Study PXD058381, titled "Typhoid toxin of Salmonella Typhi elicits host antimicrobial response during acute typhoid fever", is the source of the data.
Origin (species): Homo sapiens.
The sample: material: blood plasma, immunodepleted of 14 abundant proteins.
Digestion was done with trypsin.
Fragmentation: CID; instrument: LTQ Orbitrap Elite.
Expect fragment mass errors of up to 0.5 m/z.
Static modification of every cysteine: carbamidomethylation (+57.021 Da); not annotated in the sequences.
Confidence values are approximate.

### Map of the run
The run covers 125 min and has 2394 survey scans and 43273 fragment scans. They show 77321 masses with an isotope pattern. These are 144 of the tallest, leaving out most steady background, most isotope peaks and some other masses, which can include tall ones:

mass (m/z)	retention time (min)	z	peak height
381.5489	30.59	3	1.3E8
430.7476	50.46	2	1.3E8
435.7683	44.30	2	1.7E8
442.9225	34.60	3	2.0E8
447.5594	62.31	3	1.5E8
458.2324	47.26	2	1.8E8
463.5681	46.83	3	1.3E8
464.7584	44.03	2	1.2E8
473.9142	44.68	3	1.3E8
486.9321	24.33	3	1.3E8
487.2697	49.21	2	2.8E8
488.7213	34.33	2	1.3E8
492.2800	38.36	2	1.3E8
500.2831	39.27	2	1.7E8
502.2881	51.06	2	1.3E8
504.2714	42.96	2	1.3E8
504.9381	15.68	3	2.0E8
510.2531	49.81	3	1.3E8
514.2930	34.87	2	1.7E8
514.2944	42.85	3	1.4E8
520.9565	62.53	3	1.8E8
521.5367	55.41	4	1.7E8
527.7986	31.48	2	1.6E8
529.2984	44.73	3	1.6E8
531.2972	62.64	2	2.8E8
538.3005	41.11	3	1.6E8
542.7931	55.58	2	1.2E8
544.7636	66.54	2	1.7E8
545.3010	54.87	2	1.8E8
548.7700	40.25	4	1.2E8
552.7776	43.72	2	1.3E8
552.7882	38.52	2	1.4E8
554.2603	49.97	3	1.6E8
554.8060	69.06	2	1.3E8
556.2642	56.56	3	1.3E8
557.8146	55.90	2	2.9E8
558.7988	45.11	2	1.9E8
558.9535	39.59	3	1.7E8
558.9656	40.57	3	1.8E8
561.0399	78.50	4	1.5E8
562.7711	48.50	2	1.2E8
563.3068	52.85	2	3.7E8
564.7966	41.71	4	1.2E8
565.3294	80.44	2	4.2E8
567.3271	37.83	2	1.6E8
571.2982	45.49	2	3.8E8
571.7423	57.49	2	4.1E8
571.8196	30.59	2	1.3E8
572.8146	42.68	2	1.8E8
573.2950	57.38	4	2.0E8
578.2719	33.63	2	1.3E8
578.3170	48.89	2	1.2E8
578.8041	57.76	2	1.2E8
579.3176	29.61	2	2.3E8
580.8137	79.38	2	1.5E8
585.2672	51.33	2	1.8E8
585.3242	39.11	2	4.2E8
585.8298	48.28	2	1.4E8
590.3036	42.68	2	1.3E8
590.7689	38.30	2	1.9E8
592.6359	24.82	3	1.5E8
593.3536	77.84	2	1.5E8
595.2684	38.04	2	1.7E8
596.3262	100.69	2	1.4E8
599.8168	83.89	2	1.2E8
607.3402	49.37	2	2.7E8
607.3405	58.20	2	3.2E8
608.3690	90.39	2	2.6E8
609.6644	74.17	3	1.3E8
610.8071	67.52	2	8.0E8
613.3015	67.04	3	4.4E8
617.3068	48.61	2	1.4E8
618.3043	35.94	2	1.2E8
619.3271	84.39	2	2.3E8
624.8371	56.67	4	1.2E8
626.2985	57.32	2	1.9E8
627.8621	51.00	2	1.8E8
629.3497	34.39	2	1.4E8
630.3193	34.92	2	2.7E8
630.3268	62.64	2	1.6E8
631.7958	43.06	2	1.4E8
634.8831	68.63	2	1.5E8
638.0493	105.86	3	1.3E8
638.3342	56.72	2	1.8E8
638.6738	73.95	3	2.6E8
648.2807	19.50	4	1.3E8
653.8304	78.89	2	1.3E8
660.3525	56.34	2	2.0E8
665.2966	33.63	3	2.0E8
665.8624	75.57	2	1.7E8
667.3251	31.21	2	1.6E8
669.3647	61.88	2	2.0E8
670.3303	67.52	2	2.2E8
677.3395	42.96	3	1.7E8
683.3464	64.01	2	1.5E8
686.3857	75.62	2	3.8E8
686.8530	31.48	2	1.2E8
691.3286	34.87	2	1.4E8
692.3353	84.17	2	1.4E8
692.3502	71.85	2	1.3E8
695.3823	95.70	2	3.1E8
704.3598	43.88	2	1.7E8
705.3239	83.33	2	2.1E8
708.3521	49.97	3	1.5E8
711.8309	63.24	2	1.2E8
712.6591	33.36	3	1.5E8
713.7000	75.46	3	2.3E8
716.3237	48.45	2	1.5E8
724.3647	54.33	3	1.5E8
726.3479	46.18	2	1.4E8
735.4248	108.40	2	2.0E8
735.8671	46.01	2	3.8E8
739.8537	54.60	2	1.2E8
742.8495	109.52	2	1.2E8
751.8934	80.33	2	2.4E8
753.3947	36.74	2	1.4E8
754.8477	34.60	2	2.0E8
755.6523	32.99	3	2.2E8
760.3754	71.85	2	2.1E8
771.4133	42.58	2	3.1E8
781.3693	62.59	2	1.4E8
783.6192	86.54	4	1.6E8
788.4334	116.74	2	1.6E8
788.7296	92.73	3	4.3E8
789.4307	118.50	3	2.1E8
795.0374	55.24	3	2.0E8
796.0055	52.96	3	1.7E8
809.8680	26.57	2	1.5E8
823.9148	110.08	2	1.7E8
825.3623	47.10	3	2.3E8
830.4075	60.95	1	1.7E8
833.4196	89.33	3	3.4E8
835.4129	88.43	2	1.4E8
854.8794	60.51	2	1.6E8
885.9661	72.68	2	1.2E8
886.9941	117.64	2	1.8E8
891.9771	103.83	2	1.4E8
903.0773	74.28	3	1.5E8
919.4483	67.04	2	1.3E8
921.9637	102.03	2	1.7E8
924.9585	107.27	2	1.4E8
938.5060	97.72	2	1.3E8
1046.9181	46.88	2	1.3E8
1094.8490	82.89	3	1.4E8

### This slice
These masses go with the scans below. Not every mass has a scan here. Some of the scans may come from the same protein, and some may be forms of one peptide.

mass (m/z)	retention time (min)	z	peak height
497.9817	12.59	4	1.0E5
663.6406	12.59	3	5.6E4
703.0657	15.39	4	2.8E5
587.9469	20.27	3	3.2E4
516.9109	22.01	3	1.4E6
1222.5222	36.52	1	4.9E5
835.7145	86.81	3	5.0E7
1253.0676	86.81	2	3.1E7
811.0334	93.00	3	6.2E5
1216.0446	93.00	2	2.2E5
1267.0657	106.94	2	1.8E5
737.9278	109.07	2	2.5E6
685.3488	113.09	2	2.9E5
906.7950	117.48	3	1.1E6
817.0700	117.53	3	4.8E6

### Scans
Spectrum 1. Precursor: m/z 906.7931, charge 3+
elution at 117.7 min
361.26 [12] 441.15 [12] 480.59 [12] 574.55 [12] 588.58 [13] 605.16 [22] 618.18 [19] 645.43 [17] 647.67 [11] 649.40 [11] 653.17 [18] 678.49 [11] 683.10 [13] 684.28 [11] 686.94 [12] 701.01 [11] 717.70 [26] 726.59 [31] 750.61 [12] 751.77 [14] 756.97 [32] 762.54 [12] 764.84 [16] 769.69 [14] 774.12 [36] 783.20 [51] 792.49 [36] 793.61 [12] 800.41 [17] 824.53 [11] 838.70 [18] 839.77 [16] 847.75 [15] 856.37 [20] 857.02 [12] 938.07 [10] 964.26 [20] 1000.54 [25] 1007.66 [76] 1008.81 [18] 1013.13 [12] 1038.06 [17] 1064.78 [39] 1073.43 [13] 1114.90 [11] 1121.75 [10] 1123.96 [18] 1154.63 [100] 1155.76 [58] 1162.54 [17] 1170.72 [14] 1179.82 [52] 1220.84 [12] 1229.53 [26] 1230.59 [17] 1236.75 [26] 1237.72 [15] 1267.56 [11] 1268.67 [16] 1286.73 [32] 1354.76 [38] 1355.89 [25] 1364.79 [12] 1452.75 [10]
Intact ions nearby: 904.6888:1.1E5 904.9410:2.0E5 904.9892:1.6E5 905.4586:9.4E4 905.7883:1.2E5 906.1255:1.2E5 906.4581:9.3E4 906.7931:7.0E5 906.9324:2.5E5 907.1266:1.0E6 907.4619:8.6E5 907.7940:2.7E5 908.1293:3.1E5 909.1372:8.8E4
Peptide: [+27.9949]-LKHELTDEELQSLFTNFANVVDK - tentative or LK[+27.9949]HELTDEELQSLFTNFANVVDK - doubtful
Too few site-determining ions to place the modification firmly.
From: Afamin (AFM, P43652), if the peptide is right
Annotation under the best match: 361.26 [y3], 574.55 [y5], 645.43 [y6], 649.40 [b5], 683.10 [b11(2+)], 726.59 [b12(2+)], 750.61 [b6], 774.12 [b13-H2O(2+)], 783.20 [b13(2+)], 792.49 [y7], 793.61 [y7 13C], 847.75 [b14-H2O(2+)], 856.37 [b14(2+)], 964.26 [b16(2+)], 1007.66 [y9], 1008.81 [y9 13C], 1073.43 [b18(2+)], 1154.63 [y10], 1155.76 [y10 13C], 1170.72 [b20-H2O(2+)], 1179.82 [b20(2+)], 1229.53 [b21(2+)], 1236.75 [b10], 1237.72 [b10 13C], 1286.73 [b22(2+)], 1354.76 [y12], 1355.89 [y12 13C], 1364.79 [b11]

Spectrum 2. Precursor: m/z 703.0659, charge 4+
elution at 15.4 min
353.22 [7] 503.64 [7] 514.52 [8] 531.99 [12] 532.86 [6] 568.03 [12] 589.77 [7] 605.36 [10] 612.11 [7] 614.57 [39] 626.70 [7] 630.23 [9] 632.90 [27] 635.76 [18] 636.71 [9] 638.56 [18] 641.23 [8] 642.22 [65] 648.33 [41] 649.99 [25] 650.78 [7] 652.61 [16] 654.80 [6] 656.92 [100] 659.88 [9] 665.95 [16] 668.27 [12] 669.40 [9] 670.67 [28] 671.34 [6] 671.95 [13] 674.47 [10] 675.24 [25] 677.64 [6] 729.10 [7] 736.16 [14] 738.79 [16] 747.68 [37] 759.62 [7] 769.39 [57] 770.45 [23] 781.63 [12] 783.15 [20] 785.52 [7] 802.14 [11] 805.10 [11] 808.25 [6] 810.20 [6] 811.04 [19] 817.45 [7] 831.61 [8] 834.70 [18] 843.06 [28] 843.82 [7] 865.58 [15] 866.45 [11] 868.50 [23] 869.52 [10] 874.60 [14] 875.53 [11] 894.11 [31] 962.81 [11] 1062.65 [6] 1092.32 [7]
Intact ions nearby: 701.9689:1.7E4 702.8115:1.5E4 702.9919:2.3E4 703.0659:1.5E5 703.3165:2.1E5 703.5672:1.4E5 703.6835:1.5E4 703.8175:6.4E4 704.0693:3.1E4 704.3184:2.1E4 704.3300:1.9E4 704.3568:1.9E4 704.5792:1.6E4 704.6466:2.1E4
Peptide: EGPPSEHSGTEHASASAN[+0.9840]GHVSYSAVSR - leaning
From: Isoform Beta of Poliovirus receptor (PVR, P15151-2), if the peptide is right
Annotation: 353.22 [a4], 531.99 [y10(2+)], 648.33 [b20(3+)], 668.27 [y13(2+)], 747.68 [y15(2+)], 769.39 [y7], 770.45 [y7 13C], 781.63 [b16(2+) or y23(3+)], 783.15 [y16(2+)], 865.58 [b18-H2O(2+)], 868.50 [y8], 869.52 [y8 13C], 874.60 [b18(2+)], 894.11 [y27(3+) or b19-H2O(2+)], 1062.65 [y10]

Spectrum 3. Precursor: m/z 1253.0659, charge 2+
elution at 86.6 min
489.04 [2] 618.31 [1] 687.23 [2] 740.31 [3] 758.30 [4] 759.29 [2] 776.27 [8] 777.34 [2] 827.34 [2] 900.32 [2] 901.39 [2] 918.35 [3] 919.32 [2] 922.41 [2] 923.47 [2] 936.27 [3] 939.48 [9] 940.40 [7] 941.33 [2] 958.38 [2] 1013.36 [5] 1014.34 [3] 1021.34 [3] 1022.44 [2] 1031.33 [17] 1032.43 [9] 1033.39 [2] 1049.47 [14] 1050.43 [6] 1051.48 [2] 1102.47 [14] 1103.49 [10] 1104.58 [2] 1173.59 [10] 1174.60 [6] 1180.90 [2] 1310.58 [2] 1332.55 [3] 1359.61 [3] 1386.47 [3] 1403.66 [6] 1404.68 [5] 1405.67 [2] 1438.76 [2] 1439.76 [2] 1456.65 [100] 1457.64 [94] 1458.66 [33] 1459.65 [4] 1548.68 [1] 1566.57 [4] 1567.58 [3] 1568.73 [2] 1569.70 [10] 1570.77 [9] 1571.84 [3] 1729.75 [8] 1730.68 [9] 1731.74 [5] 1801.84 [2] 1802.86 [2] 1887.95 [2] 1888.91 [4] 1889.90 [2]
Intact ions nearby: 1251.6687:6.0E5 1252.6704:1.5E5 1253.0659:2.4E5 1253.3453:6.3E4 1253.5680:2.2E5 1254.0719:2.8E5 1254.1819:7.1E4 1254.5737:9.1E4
Peptide: SGAGTEDSACIPWAYYSTVDQVK - confident
From: Ceruloplasmin (CP, P00450)
Annotation: 687.23 [b8-H2O], 758.30 [b9-H2O], 776.27 [b9], 777.34 [b9 13C], 918.35 [b10-H2O], 922.41 [y8-NH3], 936.27 [b10], 939.48 [y8], 1021.34 [a11], 1031.33 [b11-H2O], 1032.43 [b11-H2O 13C], 1049.47 [b11], 1050.43 [b11 13C], 1102.47 [y9], 1103.49 [y9 13C], 1173.59 [y10], 1174.60 [y10 13C], 1332.55 [b13], 1359.61 [y11], 1403.66 [b14], 1404.68 [b14 13C], 1438.76 [y12-H2O], 1439.76 [y12-H2O 13C], 1456.65 [y12], 1457.64 [y12 13C], 1548.68 [b15-H2O], 1566.57 [b15], 1567.58 [b15 13C], 1569.70 [y13], 1570.77 [y13 13C]

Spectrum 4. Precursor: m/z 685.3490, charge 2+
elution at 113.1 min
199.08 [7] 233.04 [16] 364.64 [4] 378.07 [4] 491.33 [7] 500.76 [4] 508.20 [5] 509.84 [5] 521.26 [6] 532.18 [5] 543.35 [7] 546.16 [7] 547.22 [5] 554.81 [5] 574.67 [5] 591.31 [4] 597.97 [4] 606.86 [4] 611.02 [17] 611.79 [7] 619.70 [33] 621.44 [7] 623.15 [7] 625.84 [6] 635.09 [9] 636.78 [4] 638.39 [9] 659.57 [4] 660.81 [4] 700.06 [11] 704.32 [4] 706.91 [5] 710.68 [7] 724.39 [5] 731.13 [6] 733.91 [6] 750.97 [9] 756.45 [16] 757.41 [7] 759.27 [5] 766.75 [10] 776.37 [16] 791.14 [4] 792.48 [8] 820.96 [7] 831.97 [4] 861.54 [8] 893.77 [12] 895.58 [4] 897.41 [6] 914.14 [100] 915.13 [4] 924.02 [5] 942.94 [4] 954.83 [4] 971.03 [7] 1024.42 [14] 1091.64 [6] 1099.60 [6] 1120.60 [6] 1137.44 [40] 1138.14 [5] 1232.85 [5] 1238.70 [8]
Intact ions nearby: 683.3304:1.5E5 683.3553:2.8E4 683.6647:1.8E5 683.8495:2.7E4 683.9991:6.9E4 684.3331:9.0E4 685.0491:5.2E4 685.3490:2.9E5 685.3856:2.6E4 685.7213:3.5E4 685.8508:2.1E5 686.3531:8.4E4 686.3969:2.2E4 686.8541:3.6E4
Peptide: FIEDNIEYITI - confident
From: Afamin (AFM, P43652)
Annotation: 233.04 [y2 or a2], 491.33 [y4-H2O], 591.31 [a5], 638.39 [y5], 704.32 [a6], 861.54 [b7], 1024.42 [b8], 1091.64 [y9-H2O], 1120.60 [b9-NH3], 1137.44 [b9], 1238.70 [b10]

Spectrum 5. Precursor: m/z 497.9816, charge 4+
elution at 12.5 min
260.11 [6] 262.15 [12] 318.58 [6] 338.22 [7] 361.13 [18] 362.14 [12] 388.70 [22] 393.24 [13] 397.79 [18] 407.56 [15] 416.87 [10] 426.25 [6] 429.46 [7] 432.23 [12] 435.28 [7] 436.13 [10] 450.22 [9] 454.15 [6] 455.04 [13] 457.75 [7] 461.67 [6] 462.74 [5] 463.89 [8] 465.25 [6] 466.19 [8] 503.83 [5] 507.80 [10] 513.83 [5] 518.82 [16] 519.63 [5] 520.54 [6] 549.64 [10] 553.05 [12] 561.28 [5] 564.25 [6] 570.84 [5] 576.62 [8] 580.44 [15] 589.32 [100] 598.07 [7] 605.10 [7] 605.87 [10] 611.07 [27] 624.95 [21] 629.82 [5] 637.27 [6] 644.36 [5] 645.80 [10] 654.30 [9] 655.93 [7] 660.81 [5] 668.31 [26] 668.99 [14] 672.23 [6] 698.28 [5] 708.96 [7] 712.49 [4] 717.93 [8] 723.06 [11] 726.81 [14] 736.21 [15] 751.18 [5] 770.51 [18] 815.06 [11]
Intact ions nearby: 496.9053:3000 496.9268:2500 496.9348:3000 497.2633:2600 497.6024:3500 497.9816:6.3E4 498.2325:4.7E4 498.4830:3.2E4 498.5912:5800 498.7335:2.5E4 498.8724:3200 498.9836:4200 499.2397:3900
Peptide: GTEHASASAN[+0.9840]GHVSYSAVSR - leaning
From: Isoform Beta of Poliovirus receptor (PVR, P15151-2) (or a close relative), if the peptide is right
Annotation: 262.15 [y2], 361.13 [y3], 432.23 [y4], 561.28 [b12(2+)], 589.32 [y11(2+)], 611.07 [b13(2+) or y18(3+)], 624.95 [y12(2+)], 654.30 [b7 or b14(2+)], 668.31 [y13(2+)], 770.51 [b16-H2O(2+)], 815.06 [b17(2+)]

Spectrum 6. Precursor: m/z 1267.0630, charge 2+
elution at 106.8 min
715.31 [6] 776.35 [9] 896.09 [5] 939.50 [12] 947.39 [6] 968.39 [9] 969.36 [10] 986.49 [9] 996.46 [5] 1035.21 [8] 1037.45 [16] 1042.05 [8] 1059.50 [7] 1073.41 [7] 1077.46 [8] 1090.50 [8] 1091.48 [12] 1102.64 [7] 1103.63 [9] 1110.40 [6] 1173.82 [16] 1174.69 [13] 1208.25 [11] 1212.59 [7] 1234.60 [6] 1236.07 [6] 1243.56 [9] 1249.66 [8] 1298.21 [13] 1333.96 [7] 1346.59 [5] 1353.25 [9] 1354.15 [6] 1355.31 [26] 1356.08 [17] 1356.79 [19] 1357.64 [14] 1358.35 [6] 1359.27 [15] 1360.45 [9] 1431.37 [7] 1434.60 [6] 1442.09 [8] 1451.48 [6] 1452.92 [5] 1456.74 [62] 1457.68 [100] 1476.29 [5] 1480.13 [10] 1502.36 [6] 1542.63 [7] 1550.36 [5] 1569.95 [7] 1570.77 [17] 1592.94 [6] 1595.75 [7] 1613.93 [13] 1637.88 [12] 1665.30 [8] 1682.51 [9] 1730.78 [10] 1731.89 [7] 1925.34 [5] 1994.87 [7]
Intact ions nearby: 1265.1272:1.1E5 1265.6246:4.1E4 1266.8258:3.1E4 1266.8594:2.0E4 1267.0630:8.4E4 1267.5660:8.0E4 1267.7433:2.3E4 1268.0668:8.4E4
Peptide: [+27.9949]-SGAGTEDSACIPWAYYSTVDQVK - doubtful
From: Ceruloplasmin (CP, P00450), if the peptide is right
Annotation: 715.31 [b8-H2O], 776.35 [y7 or a9], 939.50 [y8], 1059.50 [b11-H2O], 1077.46 [b11], 1102.64 [y9], 1173.82 [y10], 1174.69 [y10 13C], 1456.74 [y12], 1569.95 [y13]

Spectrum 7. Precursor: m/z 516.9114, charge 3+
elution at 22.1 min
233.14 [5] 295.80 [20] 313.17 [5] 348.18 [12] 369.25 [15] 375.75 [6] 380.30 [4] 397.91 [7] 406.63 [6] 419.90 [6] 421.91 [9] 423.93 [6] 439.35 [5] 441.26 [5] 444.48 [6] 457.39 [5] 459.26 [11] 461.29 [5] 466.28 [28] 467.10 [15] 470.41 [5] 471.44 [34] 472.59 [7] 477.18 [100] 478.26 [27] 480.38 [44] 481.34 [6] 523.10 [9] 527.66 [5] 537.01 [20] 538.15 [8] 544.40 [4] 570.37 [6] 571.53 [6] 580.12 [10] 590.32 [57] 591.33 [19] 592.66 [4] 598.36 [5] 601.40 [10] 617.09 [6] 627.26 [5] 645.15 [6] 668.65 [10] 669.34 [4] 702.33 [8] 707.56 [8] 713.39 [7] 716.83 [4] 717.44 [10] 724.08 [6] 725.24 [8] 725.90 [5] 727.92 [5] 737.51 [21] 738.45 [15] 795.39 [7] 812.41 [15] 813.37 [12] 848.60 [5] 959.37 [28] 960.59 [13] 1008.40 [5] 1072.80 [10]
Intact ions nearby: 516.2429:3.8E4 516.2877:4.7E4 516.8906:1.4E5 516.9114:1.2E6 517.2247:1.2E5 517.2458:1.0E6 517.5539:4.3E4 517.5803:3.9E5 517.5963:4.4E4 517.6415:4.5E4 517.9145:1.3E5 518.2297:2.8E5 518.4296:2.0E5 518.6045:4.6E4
Peptide: VNKDD[-18.0106]EEFIESNK - doubtful or VNKD[-18.0106]DEEFIESNK - doubtful or VNKDDEE[-18.0106]FIESNK - doubtful or VNKDDE[-18.0106]EFIESNK - doubtful
Too few site-determining ions to place the modification firmly.
From: Ceruloplasmin (CP, P00450)
Annotation under the best match: 295.80 [y5(2+)], 348.18 [y3], 369.25 [y6(2+)], 406.63 [b7(2+)], 457.39 [b4], 459.26 [y4-H2O], 471.44 [b8-H2O(2+)], 477.18 [y4], 478.26 [y4 13C], 480.38 [b8(2+)], 537.01 [b9(2+)], 590.32 [y5], 591.33 [y5 13C], 601.40 [b10(2+)], 668.65 [y11(2+)], 725.24 [y12(2+)], 737.51 [y6], 812.41 [b7], 959.37 [b8]

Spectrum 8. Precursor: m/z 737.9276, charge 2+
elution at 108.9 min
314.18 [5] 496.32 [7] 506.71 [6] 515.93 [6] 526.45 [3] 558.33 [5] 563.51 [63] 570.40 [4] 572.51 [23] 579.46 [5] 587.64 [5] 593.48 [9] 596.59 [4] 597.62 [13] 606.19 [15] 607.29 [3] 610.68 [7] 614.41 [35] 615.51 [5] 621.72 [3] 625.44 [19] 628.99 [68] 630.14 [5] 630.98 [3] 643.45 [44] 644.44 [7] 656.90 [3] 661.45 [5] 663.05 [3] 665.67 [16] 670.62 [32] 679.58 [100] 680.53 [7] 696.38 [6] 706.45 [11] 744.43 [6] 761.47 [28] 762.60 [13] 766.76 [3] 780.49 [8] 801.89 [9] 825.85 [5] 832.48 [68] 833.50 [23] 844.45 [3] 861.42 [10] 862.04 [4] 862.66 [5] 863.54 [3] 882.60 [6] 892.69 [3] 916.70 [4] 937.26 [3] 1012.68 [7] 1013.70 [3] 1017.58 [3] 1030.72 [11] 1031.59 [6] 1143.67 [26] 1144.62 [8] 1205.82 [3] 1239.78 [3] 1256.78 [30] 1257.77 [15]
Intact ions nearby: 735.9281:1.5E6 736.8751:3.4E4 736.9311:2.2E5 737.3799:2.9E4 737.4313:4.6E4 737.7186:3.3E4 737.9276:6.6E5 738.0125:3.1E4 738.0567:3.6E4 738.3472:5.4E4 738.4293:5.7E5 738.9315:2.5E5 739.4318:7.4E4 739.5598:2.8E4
Peptide: RNPFVFAPTLLTV - confident
From: Afamin (AFM, P43652)
Annotation: 314.18 [y3-H2O], 563.51 [b10-H2O(2+)], 572.51 [b10(2+)], 614.41 [b5], 615.51 [b5 13C], 625.44 [y6-H2O], 628.99 [b11(2+)], 643.45 [y6], 644.44 [y6 13C], 670.62 [b12-H2O(2+)], 679.58 [b12(2+)], 696.38 [y7-H2O], 744.43 [b6-NH3], 761.47 [b6], 762.60 [b6 13C], 832.48 [b7], 833.50 [b7 13C], 861.42 [y8], 1012.68 [b9-H2O], 1030.72 [b9], 1031.59 [b9 13C], 1143.67 [b10], 1144.62 [b10 13C], 1239.78 [b11-NH3], 1256.78 [b11], 1257.77 [b11 13C]

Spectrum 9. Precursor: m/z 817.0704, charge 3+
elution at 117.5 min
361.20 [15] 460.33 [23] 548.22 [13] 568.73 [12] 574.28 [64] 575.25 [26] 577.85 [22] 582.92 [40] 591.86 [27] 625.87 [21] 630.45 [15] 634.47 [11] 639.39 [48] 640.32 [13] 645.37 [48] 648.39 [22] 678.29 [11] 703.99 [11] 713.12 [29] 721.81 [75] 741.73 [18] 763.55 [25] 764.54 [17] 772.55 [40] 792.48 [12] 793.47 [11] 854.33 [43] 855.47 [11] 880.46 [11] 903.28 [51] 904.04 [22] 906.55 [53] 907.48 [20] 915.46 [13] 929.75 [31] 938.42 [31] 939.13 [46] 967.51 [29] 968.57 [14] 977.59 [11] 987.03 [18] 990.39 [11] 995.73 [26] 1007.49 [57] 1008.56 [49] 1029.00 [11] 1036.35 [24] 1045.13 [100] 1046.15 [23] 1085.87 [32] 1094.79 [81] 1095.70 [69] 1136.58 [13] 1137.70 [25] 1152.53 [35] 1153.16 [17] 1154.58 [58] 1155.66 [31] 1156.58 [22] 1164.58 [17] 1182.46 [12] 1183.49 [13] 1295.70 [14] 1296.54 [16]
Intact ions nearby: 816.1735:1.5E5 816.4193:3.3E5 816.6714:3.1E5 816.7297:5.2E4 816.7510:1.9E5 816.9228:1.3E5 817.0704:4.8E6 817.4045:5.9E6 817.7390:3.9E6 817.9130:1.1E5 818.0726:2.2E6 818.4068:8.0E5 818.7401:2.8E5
Peptide: HELTDEELQSLFTNFANVVDK - confident
From: Afamin (AFM, P43652)
Annotation: 361.20 [y3], 460.33 [y4], 548.22 [b9(2+)], 574.28 [y5], 575.25 [y5 13C], 577.85 [y10(2+)], 582.92 [b10-H2O(2+)], 591.86 [b10(2+)], 634.47 [y11(2+)], 639.39 [b11-H2O(2+)], 645.37 [y6], 648.39 [b11(2+)], 721.81 [b12(2+)], 763.55 [b13-H2O(2+)], 772.55 [b13(2+)], 792.48 [y7], 854.33 [b7], 855.47 [b7 13C], 903.28 [b15(2+)], 906.55 [y8], 907.48 [y8 13C], 938.42 [b16(2+)], 967.51 [b8], 968.57 [b8 13C], 995.73 [b17(2+)], 1007.49 [y9], 1045.13 [b18(2+)], 1094.79 [b19(2+)], 1136.58 [y10-H2O], 1152.53 [b20(2+)], 1154.58 [y10], 1155.66 [y10 13C], 1182.46 [b10], 1295.70 [b11]

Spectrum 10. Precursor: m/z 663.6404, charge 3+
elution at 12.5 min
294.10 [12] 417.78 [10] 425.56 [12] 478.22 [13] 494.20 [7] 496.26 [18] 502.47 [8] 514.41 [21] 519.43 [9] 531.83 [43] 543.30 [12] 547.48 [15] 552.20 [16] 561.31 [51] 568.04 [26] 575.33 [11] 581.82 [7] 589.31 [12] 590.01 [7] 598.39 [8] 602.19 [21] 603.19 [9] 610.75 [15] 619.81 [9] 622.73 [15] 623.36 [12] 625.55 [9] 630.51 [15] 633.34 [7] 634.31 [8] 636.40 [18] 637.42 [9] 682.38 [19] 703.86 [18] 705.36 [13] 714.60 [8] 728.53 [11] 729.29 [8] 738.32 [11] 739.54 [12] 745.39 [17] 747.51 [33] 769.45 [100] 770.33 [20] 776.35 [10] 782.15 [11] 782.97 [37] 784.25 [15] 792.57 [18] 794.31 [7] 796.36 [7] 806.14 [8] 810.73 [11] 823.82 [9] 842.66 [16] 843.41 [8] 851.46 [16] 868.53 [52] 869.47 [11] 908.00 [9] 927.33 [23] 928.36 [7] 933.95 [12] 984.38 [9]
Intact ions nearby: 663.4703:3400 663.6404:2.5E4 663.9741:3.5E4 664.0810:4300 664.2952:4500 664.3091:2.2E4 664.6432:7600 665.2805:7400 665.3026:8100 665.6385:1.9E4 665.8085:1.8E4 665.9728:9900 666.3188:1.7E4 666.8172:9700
Peptide: GTEHASASAN[+0.9840]GHVSYSAVSR - confident
From: Isoform Beta of Poliovirus receptor (PVR, P15151-2) (or a close relative)
Annotation: 478.22 [b5-H2O], 496.26 [b5], 519.43 [y5], 531.83 [y10(2+)], 561.31 [b12(2+)], 589.31 [y11(2+)], 610.75 [b13(2+)], 682.38 [y6], 703.86 [y14(2+)], 747.51 [y15(2+)], 769.45 [y7], 770.33 [y7 13C], 782.97 [y16(2+)], 794.31 [b9-H2O], 851.46 [y17(2+) or y8-NH3], 868.53 [y8], 869.47 [y8 13C], 908.00 [b19(2+)], 927.33 [b10], 928.36 [b10 13C], 984.38 [b11]

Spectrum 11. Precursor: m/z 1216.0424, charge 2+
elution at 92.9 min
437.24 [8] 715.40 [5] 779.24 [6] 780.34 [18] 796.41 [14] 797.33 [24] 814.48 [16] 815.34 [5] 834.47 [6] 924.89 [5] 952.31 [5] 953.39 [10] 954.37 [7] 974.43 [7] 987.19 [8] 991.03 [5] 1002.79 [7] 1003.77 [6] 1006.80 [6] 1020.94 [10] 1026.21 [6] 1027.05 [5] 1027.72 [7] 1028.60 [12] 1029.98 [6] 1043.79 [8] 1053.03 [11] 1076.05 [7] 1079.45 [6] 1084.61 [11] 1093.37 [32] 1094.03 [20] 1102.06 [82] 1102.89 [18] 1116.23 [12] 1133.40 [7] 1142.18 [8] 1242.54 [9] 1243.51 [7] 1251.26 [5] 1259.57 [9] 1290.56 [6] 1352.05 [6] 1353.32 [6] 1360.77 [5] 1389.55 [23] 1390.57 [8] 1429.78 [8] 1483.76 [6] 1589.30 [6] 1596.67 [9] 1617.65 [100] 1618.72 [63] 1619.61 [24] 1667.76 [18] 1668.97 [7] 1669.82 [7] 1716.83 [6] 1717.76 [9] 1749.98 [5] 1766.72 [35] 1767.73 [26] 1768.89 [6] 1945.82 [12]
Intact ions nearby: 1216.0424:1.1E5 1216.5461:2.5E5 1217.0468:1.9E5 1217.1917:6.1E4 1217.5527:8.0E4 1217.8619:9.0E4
Peptide: NGQWNDVPCSTSHLAVCEFPI - confident
From: Mannose-binding protein C (MBL2, P11226)
Annotation: 715.40 [b6], 796.41 [b7-H2O], 797.33 [b7-NH3], 814.48 [b7], 815.34 [b7 13C], 834.47 [b15(2+)], 1028.60 [b18(2+)], 1102.06 [b19(2+)], 1242.54 [b11-NH3], 1243.51 [b11-NH3 13C], 1259.57 [b11], 1360.77 [y12], 1483.76 [b13], 1596.67 [b14], 1617.65 [y14], 1618.72 [y14 13C], 1667.76 [b15], 1716.83 [y15], 1766.72 [b16], 1767.73 [b16 13C], 1945.82 [y17]

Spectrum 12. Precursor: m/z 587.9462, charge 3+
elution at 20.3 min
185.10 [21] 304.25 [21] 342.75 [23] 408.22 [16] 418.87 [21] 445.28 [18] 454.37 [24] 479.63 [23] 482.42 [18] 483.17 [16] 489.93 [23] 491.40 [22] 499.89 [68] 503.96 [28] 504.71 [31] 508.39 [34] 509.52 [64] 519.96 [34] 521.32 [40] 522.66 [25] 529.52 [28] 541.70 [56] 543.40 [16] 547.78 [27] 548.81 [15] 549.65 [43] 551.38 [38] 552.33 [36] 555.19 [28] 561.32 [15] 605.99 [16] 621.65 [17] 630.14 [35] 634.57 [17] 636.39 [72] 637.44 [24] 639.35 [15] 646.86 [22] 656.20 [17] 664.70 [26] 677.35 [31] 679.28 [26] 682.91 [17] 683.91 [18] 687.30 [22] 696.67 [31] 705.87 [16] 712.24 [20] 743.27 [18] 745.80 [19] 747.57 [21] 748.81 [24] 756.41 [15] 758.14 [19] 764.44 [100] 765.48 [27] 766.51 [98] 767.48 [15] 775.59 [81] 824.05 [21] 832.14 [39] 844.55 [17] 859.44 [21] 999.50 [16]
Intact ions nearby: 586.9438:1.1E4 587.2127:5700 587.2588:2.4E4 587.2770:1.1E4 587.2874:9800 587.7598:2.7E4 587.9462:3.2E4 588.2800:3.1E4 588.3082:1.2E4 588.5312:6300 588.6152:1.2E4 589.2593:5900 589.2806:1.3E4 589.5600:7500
Peptide: VMNHICSK[+27.9949]QDSISSK - tentative or VMNHICS[+27.9949]KQDSISSK - doubtful
Too few site-determining ions to place the modification firmly.
From: Afamin (AFM, P43652)
Annotation under the best match: 304.25 [y3-NH3], 482.42 [b4], 499.89 [b8(2+)], 504.71 [y9(2+)], 521.32 [y5], 621.65 [b10(2+)], 636.39 [y6], 637.44 [y6 13C], 664.70 [b11(2+)], 764.44 [y7], 765.48 [y7 13C], 766.51 [y13(2+)], 832.14 [y14(2+)]

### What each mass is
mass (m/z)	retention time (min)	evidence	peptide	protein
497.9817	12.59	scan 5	GTEHASASAN[+0.9840]GHVSYSAVSR (uncertain)	PVR (or a close relative), if the peptide is right
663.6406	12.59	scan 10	GTEHASASAN[+0.9840]GHVSYSAVSR	PVR (or a close relative)
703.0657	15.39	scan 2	EGPPSEHSGTEHASASAN[+0.9840]GHVSYSAVSR (uncertain)	PVR, if the peptide is right
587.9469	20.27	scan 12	VMNHICSK[+27.9949]QDSISSK (site uncertain)	AFM
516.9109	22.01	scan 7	VNKDD[-18.0106]EEFIESNK (site uncertain)	CP
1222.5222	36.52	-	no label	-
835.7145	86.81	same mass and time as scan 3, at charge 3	SGAGTEDSACIPWAYYSTVDQVK	CP
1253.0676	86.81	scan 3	SGAGTEDSACIPWAYYSTVDQVK	CP
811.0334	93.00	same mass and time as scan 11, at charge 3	NGQWNDVPCSTSHLAVCEFPI	MBL2
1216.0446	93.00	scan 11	NGQWNDVPCSTSHLAVCEFPI	MBL2
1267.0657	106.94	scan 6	[+27.9949]-SGAGTEDSACIPWAYYSTVDQVK (only a guess)	CP, if the peptide is right
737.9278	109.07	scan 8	RNPFVFAPTLLTV	AFM
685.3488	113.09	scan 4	FIEDNIEYITI	AFM
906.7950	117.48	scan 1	[+27.9949]-LKHELTDEELQSLFTNFANVVDK (only a guess)	AFM, if the peptide is right
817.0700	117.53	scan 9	HELTDEELQSLFTNFANVVDK	AFM

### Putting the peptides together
- Scans 3 and 7: 2 peptides of Ceruloplasmin (CP, P00450). These scans cover residues 865-887 and 945-957 of its 1065 residues. Scan 6 may belong here too.
- Scans 4, 8, 9 and 12: 4 peptides of Afamin (AFM, P43652). These scans cover residues 38-48, 169-181, 284-298 and 559-579 of its 599 residues. Scan 1 may belong here too.